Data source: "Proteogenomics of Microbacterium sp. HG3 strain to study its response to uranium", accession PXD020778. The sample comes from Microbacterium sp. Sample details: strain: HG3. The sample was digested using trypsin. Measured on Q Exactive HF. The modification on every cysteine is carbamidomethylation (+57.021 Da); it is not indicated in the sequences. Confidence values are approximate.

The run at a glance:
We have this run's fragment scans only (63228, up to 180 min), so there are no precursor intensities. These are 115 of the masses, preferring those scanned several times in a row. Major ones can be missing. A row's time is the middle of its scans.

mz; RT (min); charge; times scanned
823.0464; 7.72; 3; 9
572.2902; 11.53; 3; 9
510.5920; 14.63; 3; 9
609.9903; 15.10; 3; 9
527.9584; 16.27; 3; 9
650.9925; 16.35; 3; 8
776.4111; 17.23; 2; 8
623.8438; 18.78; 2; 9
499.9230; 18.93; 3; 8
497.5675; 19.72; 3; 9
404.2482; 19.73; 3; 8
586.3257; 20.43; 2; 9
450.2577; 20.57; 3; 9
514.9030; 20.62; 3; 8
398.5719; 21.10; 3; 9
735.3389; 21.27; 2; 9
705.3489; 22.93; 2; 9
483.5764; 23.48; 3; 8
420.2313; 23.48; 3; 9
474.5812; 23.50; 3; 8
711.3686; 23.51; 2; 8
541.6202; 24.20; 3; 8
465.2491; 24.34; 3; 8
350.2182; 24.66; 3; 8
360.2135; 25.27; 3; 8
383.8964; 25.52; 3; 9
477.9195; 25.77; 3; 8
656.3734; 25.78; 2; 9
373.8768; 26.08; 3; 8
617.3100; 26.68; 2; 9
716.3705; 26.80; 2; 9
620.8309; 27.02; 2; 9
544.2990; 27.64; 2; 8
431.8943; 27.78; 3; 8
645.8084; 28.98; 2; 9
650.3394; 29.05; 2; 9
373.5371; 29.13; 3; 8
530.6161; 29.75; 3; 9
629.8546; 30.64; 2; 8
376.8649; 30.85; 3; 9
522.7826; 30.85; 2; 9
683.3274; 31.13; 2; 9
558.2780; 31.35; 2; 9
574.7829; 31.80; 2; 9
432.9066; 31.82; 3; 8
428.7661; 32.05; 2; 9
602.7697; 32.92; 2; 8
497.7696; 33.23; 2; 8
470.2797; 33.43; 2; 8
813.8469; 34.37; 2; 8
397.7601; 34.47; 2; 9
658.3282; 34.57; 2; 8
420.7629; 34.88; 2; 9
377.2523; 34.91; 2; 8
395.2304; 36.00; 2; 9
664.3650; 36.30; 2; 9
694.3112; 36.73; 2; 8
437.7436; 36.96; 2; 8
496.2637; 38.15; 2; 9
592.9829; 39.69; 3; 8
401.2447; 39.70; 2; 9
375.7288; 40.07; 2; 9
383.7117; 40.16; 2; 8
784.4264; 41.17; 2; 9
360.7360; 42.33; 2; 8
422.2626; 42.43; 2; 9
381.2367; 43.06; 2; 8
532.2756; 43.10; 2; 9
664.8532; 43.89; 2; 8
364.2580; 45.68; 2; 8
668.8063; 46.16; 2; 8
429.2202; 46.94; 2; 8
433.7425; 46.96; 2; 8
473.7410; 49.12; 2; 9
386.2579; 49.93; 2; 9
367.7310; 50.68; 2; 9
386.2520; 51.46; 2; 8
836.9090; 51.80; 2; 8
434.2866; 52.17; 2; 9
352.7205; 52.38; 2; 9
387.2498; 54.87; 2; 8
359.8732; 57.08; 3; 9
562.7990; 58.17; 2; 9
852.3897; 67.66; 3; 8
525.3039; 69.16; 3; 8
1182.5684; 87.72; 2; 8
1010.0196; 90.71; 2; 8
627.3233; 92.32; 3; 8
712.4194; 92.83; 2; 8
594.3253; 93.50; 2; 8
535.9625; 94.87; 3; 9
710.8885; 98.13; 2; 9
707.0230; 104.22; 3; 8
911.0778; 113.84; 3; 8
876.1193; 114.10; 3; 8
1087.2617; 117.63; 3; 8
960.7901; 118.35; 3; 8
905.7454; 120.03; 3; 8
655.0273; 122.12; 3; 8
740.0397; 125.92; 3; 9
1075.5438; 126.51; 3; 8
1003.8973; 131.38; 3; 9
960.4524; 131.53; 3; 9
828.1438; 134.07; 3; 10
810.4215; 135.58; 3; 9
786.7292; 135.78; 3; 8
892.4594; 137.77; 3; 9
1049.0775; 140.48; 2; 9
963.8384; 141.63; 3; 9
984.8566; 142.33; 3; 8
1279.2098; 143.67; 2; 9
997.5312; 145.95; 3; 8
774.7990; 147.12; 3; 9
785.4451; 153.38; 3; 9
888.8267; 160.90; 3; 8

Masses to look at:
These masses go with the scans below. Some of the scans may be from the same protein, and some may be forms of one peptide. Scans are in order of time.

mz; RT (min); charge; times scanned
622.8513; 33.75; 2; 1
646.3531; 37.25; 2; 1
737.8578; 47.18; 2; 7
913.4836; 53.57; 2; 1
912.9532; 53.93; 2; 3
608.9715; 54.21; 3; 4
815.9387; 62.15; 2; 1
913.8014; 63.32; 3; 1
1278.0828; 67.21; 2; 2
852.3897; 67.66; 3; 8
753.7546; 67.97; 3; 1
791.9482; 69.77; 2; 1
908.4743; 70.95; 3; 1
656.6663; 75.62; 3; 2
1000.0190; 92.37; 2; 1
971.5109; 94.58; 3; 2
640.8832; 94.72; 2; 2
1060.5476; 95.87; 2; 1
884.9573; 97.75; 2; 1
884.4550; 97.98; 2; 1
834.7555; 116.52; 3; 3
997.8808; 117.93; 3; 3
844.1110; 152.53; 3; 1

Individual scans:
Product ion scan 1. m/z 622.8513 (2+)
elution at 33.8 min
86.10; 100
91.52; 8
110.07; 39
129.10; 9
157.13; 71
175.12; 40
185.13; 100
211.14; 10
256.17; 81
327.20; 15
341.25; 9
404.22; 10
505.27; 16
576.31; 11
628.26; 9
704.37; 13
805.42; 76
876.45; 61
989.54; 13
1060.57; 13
Fragment matches: y1+ +R at 175.12 | y4+ +SAA at 404.22 | y5+ +T at 505.27 | y6+ +A at 576.31 | y7+ +Q at 704.37 | y8+ +T at 805.42 | y9+ +A at 876.45 | y10+ +L at 989.54 | y11+ +A at 1060.57 | b2+ +AL at 185.13 | b3+ +A at 256.17 | a2+ at 157.13 | imm. L/I at 86.10
ID: ALALATQATSAAR, probability 99%

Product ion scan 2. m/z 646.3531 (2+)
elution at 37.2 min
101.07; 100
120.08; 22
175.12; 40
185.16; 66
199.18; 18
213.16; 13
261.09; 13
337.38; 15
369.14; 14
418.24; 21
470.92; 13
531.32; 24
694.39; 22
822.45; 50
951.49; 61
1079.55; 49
Fragment matches: y1+ +R at 175.12 | y4+ +TAA at 418.24 | y5+ +I at 531.32 | y6+ +Y at 694.39 | y7+ +Q at 822.45 | y8+ +E at 951.49 | y9+ +Q at 1079.55 | b2+ +VL at 213.16 | a2+ at 185.16 | imm. Q at 101.07
ID: VLQEQYITAAR, probability 99%
Protein: ABC transporter permease (NMQ05_18035, A0ACD4B5T7, Microbacterium maritypicum)

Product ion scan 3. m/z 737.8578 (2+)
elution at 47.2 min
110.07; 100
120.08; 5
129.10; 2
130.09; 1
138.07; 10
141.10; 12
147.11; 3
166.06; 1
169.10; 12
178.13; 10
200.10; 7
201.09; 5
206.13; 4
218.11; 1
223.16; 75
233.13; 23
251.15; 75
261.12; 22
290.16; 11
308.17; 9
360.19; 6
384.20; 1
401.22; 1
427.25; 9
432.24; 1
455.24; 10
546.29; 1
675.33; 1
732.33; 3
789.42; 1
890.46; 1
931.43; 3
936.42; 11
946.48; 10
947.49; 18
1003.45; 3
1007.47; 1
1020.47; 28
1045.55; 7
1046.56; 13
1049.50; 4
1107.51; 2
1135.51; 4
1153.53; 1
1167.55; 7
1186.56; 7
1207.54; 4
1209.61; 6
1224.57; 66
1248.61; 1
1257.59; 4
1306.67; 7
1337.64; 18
Fragment matches: y2+ +QA at 218.11 | y9+ at 1020.47 | y10+ +F at 1167.55 | y11+ +G at 1224.57 | y12+ +L at 1337.64 | b2+ +HL at 251.15 | b3+ +G at 308.17 | b4+ +F at 455.24 | b10+ at 1186.56 | b11+ +A at 1257.59 | y2-H2O+ at 200.10 | y2-NH3+ at 201.09 | y9-NH3+ at 1003.45 | y11-NH3+ at 1207.54 | b3-H2O+ at 290.16 | a2+ at 223.16 | a4+ at 427.25 | int(PFRSED) at 732.33 | imm. H at 110.07 | imm. F at 120.08
ID: HLGFPFRSEDAQA, probability 99%
Protein: 50S ribosomal protein L5 (rplE, A0ACD4B3S2, Microbacterium maritypicum)

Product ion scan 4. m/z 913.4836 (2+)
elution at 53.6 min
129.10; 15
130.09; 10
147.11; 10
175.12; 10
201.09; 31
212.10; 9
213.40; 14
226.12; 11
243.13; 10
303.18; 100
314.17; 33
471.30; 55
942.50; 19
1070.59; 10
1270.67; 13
Fragment matches: y1+ +K at 147.11 | y4+ +PNI at 471.30 | y9+ at 942.50 | y10+ +K at 1070.59 | y12+ +EA at 1270.67 | b2+ +EA at 201.09 | b3+ +L at 314.17 | y1-H2O+ at 129.10 | y1-NH3+ at 130.09 | int(PN) at 212.10 | int(LE) at 243.13
ID: EALLEEAKGVADEPNIK, probability 90%

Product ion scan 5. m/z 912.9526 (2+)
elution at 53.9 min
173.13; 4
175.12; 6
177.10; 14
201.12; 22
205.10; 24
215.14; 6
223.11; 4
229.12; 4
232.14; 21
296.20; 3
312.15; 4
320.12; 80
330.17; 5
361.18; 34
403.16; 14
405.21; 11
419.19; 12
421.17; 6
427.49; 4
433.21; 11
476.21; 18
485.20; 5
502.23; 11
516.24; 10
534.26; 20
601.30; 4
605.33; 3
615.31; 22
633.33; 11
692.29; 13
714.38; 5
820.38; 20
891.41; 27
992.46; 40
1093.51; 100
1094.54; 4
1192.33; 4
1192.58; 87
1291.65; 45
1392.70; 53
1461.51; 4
Fragment matches: y1+ +R at 175.12 | y2+ +G at 232.14 | y3+ +E at 361.18 | y4+ +D at 476.21 | y6+ +TD at 692.29 | y7+ +K at 820.38 | y8+ +A at 891.41 | y9+ +T at 992.46 | y10+ +T at 1093.51 | y11+ +V at 1192.58 | y12+ +V at 1291.65 | y13+ +T at 1392.70 | b2+ +GF at 205.10 | b3+ +D at 320.12 | b4+ +I at 433.21 | b5+ +T at 534.26 | b6+ +V at 633.33 | b5-H2O+ at 516.24 | b6-H2O+ at 615.31 | b7-H2O+ at 714.38 | a2+ at 177.10 | a4+ at 405.21 | int(TV-CO) at 173.13 | int(TV) at 201.12 | int(IT) at 215.14 | int(DI) at 229.12 | int(DIT-H2O) at 312.15 | int(DIT) at 330.17
ID: GFDITVVTTAKTDDEGR, probability 99%
Protein: 50S ribosomal protein L5 (rplE, A0ACD4B3S2, Microbacterium maritypicum)

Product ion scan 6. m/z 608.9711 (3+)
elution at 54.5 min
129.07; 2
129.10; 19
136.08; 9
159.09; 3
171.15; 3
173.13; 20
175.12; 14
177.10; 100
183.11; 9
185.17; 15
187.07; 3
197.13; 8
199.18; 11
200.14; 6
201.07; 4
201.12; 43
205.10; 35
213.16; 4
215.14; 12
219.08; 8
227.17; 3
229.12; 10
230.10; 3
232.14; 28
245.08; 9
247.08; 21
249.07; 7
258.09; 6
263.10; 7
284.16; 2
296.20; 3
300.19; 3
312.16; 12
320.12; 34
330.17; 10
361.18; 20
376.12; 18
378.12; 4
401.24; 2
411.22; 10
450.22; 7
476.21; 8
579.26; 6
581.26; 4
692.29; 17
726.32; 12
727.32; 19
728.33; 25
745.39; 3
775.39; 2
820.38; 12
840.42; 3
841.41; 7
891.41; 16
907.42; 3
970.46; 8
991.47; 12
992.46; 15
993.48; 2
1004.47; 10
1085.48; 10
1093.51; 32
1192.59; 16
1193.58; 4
Same neutral mass as scan 5, at another charge. Recurring here: that scan's y2+, y3+, y4+, y6+, y7+, y8+, y9+ and y10+.
Fragment matches: y1+ +R at 175.12 | y2+ +G at 232.14 | y3+ +E at 361.18 | y4+ +D at 476.21 | y6+ +TD at 692.29 | y7+ +K at 820.38 | y8+ +A at 891.41 | y9+ +T at 992.46 | y10+ +T at 1093.51 | b2+ +GF at 205.10 | b3+ +D at 320.12 | y4-NH3++ at 230.10 | a2+ at 177.10 | int(TV-CO) at 173.13 | int(TV-H2O) at 183.11 | int(EG) at 187.07 | int(IT-H2O) at 197.13 | int(AK) at 200.14 | int(TV) at 201.12 | int(IT) at 215.14 | int(DI) at 229.12 | int(DE) at 245.08 | int(FD) at 263.10 | int(TVV) at 300.19 | int(DIT-H2O) at 312.16 | int(DIT) at 330.17 | int(TVVT) at 401.24
ID: GFDITVVTTAKTDDEGR, probability 99%
Protein: 50S ribosomal protein L5 (rplE, A0ACD4B3S2, Microbacterium maritypicum)
Probably mixed in: MDEIFEGSMR (2+, m/z 607.76): b2+ at 247.08 | b3+ at 376.12 | y4+ at 450.22 | y5+ at 579.26 | y6+ at 726.32

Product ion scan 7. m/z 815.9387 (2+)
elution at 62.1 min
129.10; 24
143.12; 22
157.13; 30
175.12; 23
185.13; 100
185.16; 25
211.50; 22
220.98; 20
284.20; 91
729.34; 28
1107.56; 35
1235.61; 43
Fragment matches: y1+ +R at 175.12 | y7+ at 729.34 | b2+ +AL at 185.13 | b3+ +V at 284.20 | a2+ at 157.13
ID: ALVLQTLYHAGAMSR, probability 90%
Protein: ROK family transcriptional regulator (PWF71_04870, A0AAJ6AQM3, Microbacterium maritypicum)

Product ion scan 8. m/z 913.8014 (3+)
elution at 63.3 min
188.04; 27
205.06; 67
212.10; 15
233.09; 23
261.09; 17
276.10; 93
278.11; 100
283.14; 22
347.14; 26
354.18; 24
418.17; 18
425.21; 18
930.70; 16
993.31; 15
Fragment matches: b2+ +GM[+15.9949] at 205.06 | b3+ +A at 276.10 | b4+ +A at 347.14 | b5+ +A at 418.17 | b3-CH4SO+ at 212.10 | b4-CH4SO+ at 283.14 | b5-CH4SO+ at 354.18 | b6-CH4SO+ at 425.21
ID: GM[+15.9949]AAAAADHVAALDRPVSALYASPLER, probability 60%

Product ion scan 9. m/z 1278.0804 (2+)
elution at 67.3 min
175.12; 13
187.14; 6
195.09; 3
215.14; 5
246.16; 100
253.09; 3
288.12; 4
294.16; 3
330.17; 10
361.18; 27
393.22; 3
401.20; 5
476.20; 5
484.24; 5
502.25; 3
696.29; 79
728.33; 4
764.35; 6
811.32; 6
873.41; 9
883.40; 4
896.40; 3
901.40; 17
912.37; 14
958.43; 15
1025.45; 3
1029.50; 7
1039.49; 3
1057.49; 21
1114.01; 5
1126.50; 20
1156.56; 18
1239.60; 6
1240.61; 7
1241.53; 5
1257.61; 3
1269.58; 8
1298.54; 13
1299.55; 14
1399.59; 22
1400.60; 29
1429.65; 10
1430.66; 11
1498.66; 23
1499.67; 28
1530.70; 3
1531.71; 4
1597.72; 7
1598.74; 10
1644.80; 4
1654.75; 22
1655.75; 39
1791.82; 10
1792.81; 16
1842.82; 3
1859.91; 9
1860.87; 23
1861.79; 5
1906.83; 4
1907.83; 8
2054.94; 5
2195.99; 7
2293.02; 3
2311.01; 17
Fragment matches: y1+ +R at 175.12 | y2+ +A at 246.16 | y3+ +D at 361.18 | y4+ +D at 476.20 | y6+ +GY at 696.29 | y7+ +D at 811.32 | y8+ +T at 912.37 | y9+ +I at 1025.45 | y10+ +T at 1126.50 | y11+ +D at 1241.53 | y12+ +G at 1298.54 | y13+ +T at 1399.59 | y14+ +V at 1498.66 | y15+ +V at 1597.72 | y16+ +G at 1654.75 | y17+ +H at 1791.82 | y17++ at 896.40 | y18+ +D at 1906.83 | b2+ +TL at 215.14 | b3+ +D at 330.17 | b4+ +A at 401.20 | b5+ +T at 502.25 | b7+ +FD at 764.35 | b8+ +H at 901.40 | b9+ +G at 958.43 | b10+ +V at 1057.49 | b11+ +V at 1156.56 | b12+ +T at 1257.61 | b14+ +GD at 1429.65 | b15+ +T at 1530.70 | b5-H2O+ at 484.24 | b8-H2O+ at 883.40 | b10-H2O+ at 1039.49 | b12-H2O+ at 1239.60 | a2+ at 187.14 | a8+ at 873.41 | a10+ at 1029.50 | precursor-NH3++ at 1269.58 | int(HG) at 195.09 | int(DH) at 253.09 | int(DAT) at 288.12 | int(HGV) at 294.16 | int(HGVV) at 393.22 | b12-H2O+ isotope at 1240.61 | y12+ isotope at 1299.55 | y13+ isotope at 1400.60 | b14+ isotope at 1430.66 | y14+ isotope at 1499.67 | b15+ isotope at 1531.71 | y16+ isotope at 1655.75 | y17+ isotope at 1792.81
ID: TLDATFDHGVVTGDTITDGYDDAR, probability 99%

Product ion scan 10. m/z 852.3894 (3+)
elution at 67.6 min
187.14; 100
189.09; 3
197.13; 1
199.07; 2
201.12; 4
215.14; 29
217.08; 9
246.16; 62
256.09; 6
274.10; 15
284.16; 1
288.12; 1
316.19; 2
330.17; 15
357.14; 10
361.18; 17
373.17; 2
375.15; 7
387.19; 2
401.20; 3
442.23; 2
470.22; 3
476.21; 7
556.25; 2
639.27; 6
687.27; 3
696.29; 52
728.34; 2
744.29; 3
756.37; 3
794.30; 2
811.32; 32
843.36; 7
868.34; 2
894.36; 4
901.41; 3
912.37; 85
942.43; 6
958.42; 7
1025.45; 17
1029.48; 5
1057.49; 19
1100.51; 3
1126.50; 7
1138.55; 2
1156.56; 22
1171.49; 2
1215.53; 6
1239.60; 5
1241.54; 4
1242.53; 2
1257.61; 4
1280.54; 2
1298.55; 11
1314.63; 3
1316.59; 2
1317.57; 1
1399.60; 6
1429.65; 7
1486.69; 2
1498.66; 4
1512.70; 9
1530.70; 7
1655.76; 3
The same neutral mass as scan 9, in a different charge state and at about the same time. Recurring here: scan 9's y6+, y7+, y8+, y9+, y10+, y12+, y13+ and y14+.
Fragment matches: y2+ +AR at 246.16 | y3+ +D at 361.18 | y4+ +D at 476.21 | y5+ +Y at 639.27 | y6+ +G at 696.29 | y7+ +D at 811.32 | y8+ +T at 912.37 | y9+ +I at 1025.45 | y10+ +T at 1126.50 | y12+ +GD at 1298.55 | y13+ +T at 1399.60 | y14+ +V at 1498.66 | b2+ +TL at 215.14 | b3+ +D at 330.17 | b4+ +A at 401.20 | b8+ at 901.41 | b9+ +G at 958.42 | b10+ +V at 1057.49 | b11+ +V at 1156.56 | b12+ +T at 1257.61 | b13+ +G at 1314.63 | b14+ +D at 1429.65 | b15+ +T at 1530.70 | y8-H2O+ at 894.36 | y12-H2O+ at 1280.54 | b2-H2O+ at 197.13 | b11-H2O+ at 1138.55 | b12-H2O+ at 1239.60 | b15-H2O+ at 1512.70 | a2+ at 187.14 | int(DT-CO) at 189.09 | int(DT-H2O) at 199.07 | int(VT) at 201.12 | int(DT) at 217.08 | int(TGD-H2O) at 256.09 | int(TGD) at 274.10 | int(DAT) at 288.12 | int(TIT) at 316.19 | int(VTGD) at 373.17 | int(TGDT) at 375.15 | int(GDTI) at 387.19
ID: TLDATFDHGVVTGDTITDGYDDAR, probability 99%

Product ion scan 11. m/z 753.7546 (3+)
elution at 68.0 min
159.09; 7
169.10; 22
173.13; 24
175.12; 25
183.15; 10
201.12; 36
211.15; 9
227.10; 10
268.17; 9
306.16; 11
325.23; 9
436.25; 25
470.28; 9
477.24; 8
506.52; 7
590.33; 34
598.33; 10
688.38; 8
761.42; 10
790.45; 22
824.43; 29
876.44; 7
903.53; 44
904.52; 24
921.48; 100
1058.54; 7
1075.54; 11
Fragment matches: y1+ +R at 175.12 | y4+ +PTP at 470.28 | y5+ +Q at 598.33 | y7+ +PE at 824.43 | y8+ +P at 921.48 | b2+ +TV at 201.12 | b7+ at 790.45 | b8+ +I at 903.53 | a2+ at 173.13 | int(IP-CO) at 183.15 | int(IP) at 211.15 | int(PE) at 227.10 | int(PPLQ) at 436.25 | int(PLHE) at 477.24 | int(PLHEI) at 590.33
ID: TVIPLHEIPPLQPPEQPTPR, probability 90%

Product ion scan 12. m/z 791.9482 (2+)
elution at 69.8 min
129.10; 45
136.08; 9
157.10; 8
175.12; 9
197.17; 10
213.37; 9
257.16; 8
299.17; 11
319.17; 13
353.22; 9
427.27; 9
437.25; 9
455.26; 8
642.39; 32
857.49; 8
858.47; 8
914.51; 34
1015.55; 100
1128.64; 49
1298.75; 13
Fragment matches: y1+ +R at 175.12 | y3+ +GS at 319.17 | y6+ +PLL at 642.39 | y8+ +SQ at 857.49 | y9+ +G at 914.51 | y10+ +T at 1015.55 | y11+ +I at 1128.64 | y13+ +GL at 1298.75 | b2+ +GV at 157.10 | b6+ at 455.26 | b6-H2O+ at 437.25 | a2+ at 129.10 | a6+ at 427.27 | int(GAGL) at 299.17
ID: GVGAGLITGSQPLLGSR, probability 99%
Protein: ROK family transcriptional regulator (PWF71_04870, A0AAJ6AQM3, Microbacterium maritypicum)

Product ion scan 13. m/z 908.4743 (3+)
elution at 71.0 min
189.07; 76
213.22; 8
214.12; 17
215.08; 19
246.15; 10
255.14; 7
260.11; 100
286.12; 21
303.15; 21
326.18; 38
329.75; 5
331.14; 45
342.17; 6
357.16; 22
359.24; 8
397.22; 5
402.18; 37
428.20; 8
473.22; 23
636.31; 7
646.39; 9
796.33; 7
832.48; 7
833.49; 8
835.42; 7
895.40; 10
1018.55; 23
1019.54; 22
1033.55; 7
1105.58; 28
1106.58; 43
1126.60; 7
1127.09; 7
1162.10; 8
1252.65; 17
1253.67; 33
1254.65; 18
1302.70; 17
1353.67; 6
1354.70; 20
Fragment matches: y7+ at 835.42 | y9+ +AL at 1019.54 | y10+ +S at 1106.58 | y12+ +PV at 1302.70 | b2+ +GM at 189.07 | b3+ +A at 260.11 | b4+ +A at 331.14 | b5+ +A at 402.18 | b6+ +A at 473.22 | b9+ +ADH at 796.33 | b10+ +V at 895.40 | a4+ at 303.15 | int(AAA) at 214.12
ID: GMAAAAADHVAALDRPVSALYASPLER, probability 90%

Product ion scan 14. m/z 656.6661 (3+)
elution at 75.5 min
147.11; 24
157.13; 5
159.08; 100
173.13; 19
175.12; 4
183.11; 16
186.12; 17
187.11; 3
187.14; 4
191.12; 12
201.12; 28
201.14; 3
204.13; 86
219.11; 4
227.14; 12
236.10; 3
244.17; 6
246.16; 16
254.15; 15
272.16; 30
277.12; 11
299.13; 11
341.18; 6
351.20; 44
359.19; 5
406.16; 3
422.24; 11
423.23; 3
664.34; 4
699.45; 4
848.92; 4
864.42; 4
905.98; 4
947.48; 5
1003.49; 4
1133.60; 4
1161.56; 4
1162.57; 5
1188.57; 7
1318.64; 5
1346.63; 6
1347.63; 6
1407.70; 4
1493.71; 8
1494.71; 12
Fragment matches: y1+ +K at 147.11 | y2+ +G at 204.13 | y3+ +F at 351.20 | y4+ +A at 422.24 | y6+ +QN at 664.34 | y8+ +AE at 864.42 | y10+ +LR at 1133.60 | y15++ at 848.92 | b2+ +SA at 159.08 | b3+ +L at 272.16 | b4+ +S at 359.19 | y2-H2O+ at 186.12 | y2-NH3+ at 187.11 | y9-NH3+ at 1003.49 | b3-H2O+ at 254.15 | b4-H2O+ at 341.18 | a3+ at 244.17 | int(LS-CO) at 173.13 | int(LS-H2O) at 183.11 | int(AF-CO) at 191.12 | int(LS) at 201.12 | int(AF) at 219.11 | int(FE) at 277.12 | int(FEE) at 406.16
ID: SALSAFEELRAEQNAFGK, probability 99%

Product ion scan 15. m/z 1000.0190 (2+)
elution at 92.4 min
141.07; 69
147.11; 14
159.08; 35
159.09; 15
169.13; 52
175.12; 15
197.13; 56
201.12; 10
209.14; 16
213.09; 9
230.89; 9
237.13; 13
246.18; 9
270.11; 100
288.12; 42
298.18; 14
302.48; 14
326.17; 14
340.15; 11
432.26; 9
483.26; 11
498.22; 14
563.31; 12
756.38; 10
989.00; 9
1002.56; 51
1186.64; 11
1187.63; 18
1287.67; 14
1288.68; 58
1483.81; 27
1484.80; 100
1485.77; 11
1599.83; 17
Fragment matches: y1+ +K at 147.11 | y2+ +V at 246.18 | y3+ +W at 432.26 | y4+ +M at 563.31 | y10+ at 1186.64 | y11+ +T at 1287.67 | y13+ +PV at 1483.81 | b2+ +GT at 159.08 | b3+ +E at 288.12 | b2-H2O+ at 141.07 | b3-H2O+ at 270.11 | b5-H2O+ at 498.22 | int(PV-CO) at 169.13 | int(PV) at 197.13 | int(VT) at 201.12 | int(DP) at 213.09 | int(PVT) at 298.18 | int(IDP) at 326.17 | int(PVTGQ) at 483.26 | int(PVELMW) at 756.38 | imm. W at 159.09
ID: GTEIDPVTGQPVELMWVK, probability 99%

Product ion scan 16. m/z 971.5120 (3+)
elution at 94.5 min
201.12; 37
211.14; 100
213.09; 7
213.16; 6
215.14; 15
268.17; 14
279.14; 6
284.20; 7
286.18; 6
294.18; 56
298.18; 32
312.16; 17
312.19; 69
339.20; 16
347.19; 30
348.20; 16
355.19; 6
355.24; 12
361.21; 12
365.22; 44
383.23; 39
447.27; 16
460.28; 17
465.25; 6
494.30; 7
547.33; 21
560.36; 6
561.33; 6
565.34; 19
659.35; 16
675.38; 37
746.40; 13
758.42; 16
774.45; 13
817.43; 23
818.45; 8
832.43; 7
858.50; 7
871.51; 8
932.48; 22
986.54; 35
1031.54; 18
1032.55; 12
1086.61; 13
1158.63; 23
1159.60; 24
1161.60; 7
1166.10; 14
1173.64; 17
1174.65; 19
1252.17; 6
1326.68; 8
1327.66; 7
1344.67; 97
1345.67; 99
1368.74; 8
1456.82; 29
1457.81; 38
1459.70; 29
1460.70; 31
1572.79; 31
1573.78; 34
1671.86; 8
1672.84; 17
Fragment matches: y3+ +AEK at 347.19 | y4+ +L at 460.28 | y5+ +T at 561.33 | y6+ +N at 675.38 | y7+ +A at 746.40 | y8+ +A at 817.43 | y9+ +D at 932.48 | y10+ +V at 1031.54 | y13+ +PSE at 1344.67 | y14+ +D at 1459.70 | y15+ +L at 1572.79 | y16+ +V at 1671.86 | b2+ +SL at 201.12 | b3+ +P at 298.18 | y13-H2O+ at 1326.68 | y13-NH3+ at 1327.66 | b5-H2O+ at 494.30 | b6-H2O+ at 565.34 | b11-H2O+ at 1086.61 | int(ITA-H2O) at 268.17 | int(ITA) at 286.18 | int(PIT-H2O) at 294.18 | int(PDV) at 312.16 | int(PIT) at 312.19 | int(PLH) at 348.20 | int(PITA) at 383.23 | int(VPLH) at 447.27 | int(HVLD) at 465.25 | int(PLHVL) at 560.36 | int(PDVPLH) at 659.35 | y13+ isotope at 1345.67 | y14+ isotope at 1460.70 | y15+ isotope at 1573.78
ID: SLPITAPDVPLHVLDPSEVDAANTLAEK, probability 99%

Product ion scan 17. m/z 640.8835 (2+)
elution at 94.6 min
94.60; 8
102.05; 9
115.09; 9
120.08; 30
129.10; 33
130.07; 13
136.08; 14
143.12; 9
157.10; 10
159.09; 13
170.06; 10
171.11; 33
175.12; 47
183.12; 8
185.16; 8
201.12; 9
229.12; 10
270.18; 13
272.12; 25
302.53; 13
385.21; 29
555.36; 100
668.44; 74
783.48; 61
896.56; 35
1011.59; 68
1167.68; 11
Fragment matches: y1+ +R at 175.12 | y5+ at 555.36 | y6+ +L at 668.44 | y7+ +D at 783.48 | y8+ +L at 896.56 | y9+ +D at 1011.59 | y11+ +GV at 1167.68 | b2+ +LG at 171.11 | b3+ +V at 270.18 | b4+ +D at 385.21 | a2+ at 143.12 | int(GV-CO) at 129.10 | int(GV) at 157.10 | int(DL-CO) at 201.12 | int(DL) at 229.12 | int(GVD) at 272.12
ID: LGVDLDLPVLAR, probability 99%
Protein: ROK family transcriptional regulator (PWF71_04870, A0AAJ6AQM3, Microbacterium maritypicum)

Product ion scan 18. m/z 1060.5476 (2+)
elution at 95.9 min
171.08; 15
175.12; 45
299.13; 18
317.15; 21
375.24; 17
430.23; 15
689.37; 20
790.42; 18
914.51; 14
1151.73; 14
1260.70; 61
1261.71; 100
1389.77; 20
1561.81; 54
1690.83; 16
Fragment matches: y1+ +R at 175.12 | y3+ +TV at 375.24 | y5+ +QW at 689.37 | y6+ +T at 790.42 | y10+ at 1260.70 | y11+ +Q[+0.9840] at 1389.77 | y13+ +GD at 1561.81 | y14+ +E at 1690.83 | b3+ +STQ at 317.15 | b4+ +L at 430.23 | b2-H2O+ at 171.08 | b3-H2O+ at 299.13
ID: STQLEGDQ[+0.9840]PLFITQWTVR, probability 70% or STQLEGDQPLFITQWTVR isolated at M+1, probability 20%

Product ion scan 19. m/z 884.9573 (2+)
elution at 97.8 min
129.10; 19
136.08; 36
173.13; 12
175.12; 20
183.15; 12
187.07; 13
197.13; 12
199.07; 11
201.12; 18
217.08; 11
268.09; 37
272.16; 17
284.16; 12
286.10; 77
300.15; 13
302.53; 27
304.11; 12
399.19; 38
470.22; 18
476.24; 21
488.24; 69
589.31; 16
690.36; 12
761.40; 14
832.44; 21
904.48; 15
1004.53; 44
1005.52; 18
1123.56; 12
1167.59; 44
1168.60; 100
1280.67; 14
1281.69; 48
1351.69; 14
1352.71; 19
Fragment matches: y4+ at 476.24 | y5+ +I at 589.31 | y6+ +T at 690.36 | y7+ +A at 761.40 | y8+ +A at 832.44 | y10+ +TA at 1004.53 | y11+ +Y at 1167.59 | y12+ +I at 1280.67 | y13+ +A at 1351.69 | b2+ +DT at 217.08 | b3+ +S at 304.11 | b5+ +LA at 488.24 | y1-H2O+ at 129.10 | b2-H2O+ at 199.07 | b3-H2O+ at 286.10 | b4-H2O+ at 399.19 | b5-H2O+ at 470.22 | int(SL-CO) at 173.13 | int(SL) at 201.12 | int(SLA) at 272.16 | imm. Y at 136.08 | y11+ isotope at 1168.60
ID: DTSLAIYTAAATIAEEK isolated at M+1, probability 99%

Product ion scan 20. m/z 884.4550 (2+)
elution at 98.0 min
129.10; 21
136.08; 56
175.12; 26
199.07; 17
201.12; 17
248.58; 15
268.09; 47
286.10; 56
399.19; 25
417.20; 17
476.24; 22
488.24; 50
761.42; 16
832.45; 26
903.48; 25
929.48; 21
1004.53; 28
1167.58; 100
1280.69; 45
Fragment matches: y4+ at 476.24 | y7+ +ATI at 761.42 | y8+ +A at 832.45 | y9+ +A at 903.48 | y10+ +T at 1004.53 | y11+ +Y at 1167.58 | y12+ +I at 1280.69 | b4+ at 417.20 | b5+ +A at 488.24 | y1-H2O+ at 129.10 | b2-H2O+ at 199.07 | b3-H2O+ at 286.10 | b4-H2O+ at 399.19 | int(SL) at 201.12 | imm. Y at 136.08
ID: DTSLAIYTAAATIAEEK, probability 90%

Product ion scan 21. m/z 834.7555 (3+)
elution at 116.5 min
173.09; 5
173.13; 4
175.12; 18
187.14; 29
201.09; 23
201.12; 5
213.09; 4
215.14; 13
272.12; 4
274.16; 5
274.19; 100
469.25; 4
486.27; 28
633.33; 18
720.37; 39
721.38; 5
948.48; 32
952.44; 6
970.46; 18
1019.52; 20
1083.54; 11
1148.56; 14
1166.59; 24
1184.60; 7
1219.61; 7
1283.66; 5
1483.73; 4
Fragment matches: y1+ +R at 175.12 | y2+ +V at 274.19 | y4+ +PD at 486.27 | y5+ +F at 633.33 | y6+ +S at 720.37 | y8+ +LD at 948.48 | y9+ +A at 1019.52 | y10+ +E at 1148.56 | y11+ +A at 1219.61 | b2+ +TL at 215.14 | b9+ at 970.46 | b10+ +L at 1083.54 | b11+ +T at 1184.60 | b12+ +V at 1283.66 | b14+ +AE at 1483.73 | y4-NH3+ at 469.25 | b9-H2O+ at 952.44 | b11-H2O+ at 1166.59 | a2+ at 187.14 | int(AE-CO) at 173.09 | int(TV-CO) at 173.13 | int(AE) at 201.09 | int(TV) at 201.12 | int(PD) at 213.09 | int(AEA) at 272.12
ID: TLFEDHGGLLTVAEALDSFPDVR, probability 99%

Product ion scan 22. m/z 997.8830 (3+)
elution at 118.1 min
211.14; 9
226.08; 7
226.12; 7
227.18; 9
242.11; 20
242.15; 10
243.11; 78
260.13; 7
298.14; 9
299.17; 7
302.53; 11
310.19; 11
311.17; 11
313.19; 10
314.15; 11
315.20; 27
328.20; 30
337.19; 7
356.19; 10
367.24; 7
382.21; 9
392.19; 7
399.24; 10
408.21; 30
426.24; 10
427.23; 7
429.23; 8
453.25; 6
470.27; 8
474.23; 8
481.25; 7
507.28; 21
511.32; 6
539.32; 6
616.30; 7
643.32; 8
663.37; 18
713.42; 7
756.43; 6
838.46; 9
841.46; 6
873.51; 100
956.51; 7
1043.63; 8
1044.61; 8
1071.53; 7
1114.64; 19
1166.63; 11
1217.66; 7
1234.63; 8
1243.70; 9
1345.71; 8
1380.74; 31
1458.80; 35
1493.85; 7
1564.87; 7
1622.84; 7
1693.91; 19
Fragment matches: y4+ at 408.21 | y5+ +V at 507.28 | y7+ +GV at 663.37 | y9+ +PL at 873.51 | y12+ +AGI at 1114.64 | y13+ +E at 1243.70 | y14+ +H at 1380.74 | y15+ +L at 1493.85 | y16+ +A at 1564.87 | y17+ +E at 1693.91 | b3+ +GQG at 243.11 | b4+ +I at 356.19 | b5+ +A at 427.23 | y17-H2O++ at 838.46 | y30-H2O++ at 1458.80 | b3-NH3+ at 226.08 | b6-NH3+ at 481.25 | b7-H2O+ at 643.32 | a4+ at 328.20 | a5+ at 399.24 | int(IP) at 211.14 | int(PGS) at 242.11 | int(GIA) at 242.15 | int(QGI) at 299.17 | int(GIAA) at 313.19 | int(PLGV) at 367.24 | int(PGSLA) at 426.24 | int(PGSLAL) at 539.32
ID: GQGIAAYPGSLALVEALHEAGIPLGVVSSSK, probability 90%

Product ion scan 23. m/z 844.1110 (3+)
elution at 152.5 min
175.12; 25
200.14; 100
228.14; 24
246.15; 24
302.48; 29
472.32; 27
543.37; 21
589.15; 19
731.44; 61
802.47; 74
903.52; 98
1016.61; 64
Fragment matches: y1+ +R at 175.12 | y2+ +A at 246.15 | y4+ +LL at 472.32 | y5+ +A at 543.37 | y7+ +ST at 731.44 | y8+ +A at 802.47 | y9+ +T at 903.52 | y10+ +I at 1016.61 | b2+ +NI at 228.14 | a2+ at 200.14
ID: NIDDGLAWVTAADTAITASTALLAR, probability 90%

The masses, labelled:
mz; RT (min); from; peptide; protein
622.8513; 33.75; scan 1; ALALATQATSAAR; -
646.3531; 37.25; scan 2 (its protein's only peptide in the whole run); VLQEQYITAAR; ABC transporter permease (A0ACD4B5T7) (rests on one peptide)
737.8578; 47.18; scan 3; HLGFPFRSEDAQA; rplE
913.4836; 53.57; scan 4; EALLEEAKGVADEPNIK; -
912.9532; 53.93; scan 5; GFDITVVTTAKTDDEGR; rplE
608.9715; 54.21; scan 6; GFDITVVTTAKTDDEGR; rplE
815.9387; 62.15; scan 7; ALVLQTLYHAGAMSR; ROK family transcriptional regulator (A0AAJ6AQM3)
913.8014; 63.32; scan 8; GM[+15.9949]AAAAADHVAALDRPVSALYASPLER (uncertain); -
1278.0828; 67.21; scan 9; TLDATFDHGVVTGDTITDGYDDAR; -
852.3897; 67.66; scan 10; TLDATFDHGVVTGDTITDGYDDAR; -
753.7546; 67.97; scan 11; TVIPLHEIPPLQPPEQPTPR; -
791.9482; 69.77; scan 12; GVGAGLITGSQPLLGSR; ROK family transcriptional regulator (A0AAJ6AQM3)
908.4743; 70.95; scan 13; GMAAAAADHVAALDRPVSALYASPLER; -
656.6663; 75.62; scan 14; SALSAFEELRAEQNAFGK; -
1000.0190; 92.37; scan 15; GTEIDPVTGQPVELMWVK; -
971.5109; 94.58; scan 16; SLPITAPDVPLHVLDPSEVDAANTLAEK; -
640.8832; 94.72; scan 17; LGVDLDLPVLAR; ROK family transcriptional regulator (A0AAJ6AQM3)
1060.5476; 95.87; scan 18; STQLEGDQ[+0.9840]PLFITQWTVR (uncertain); -
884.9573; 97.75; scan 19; DTSLAIYTAAATIAEEK isolated at M+1; -
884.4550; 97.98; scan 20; DTSLAIYTAAATIAEEK; -
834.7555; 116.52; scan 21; TLFEDHGGLLTVAEALDSFPDVR; -
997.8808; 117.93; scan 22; GQGIAAYPGSLALVEALHEAGIPLGVVSSSK; -
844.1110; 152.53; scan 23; NIDDGLAWVTAADTAITASTALLAR; -

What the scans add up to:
- Scans 3, 5 and 6: 2 peptides of 50S ribosomal protein L5 (rplE, A0ACD4B3S2, Microbacterium maritypicum). These scans cover residues 163-179 and 184-196 of its 196 residues.
- Scans 7, 12 and 17: 3 peptides of ROK family transcriptional regulator (PWF71_04870, A0AAJ6AQM3, Microbacterium maritypicum). These scans cover residues 46-60, 206-217 and 245-261 of its 395 residues.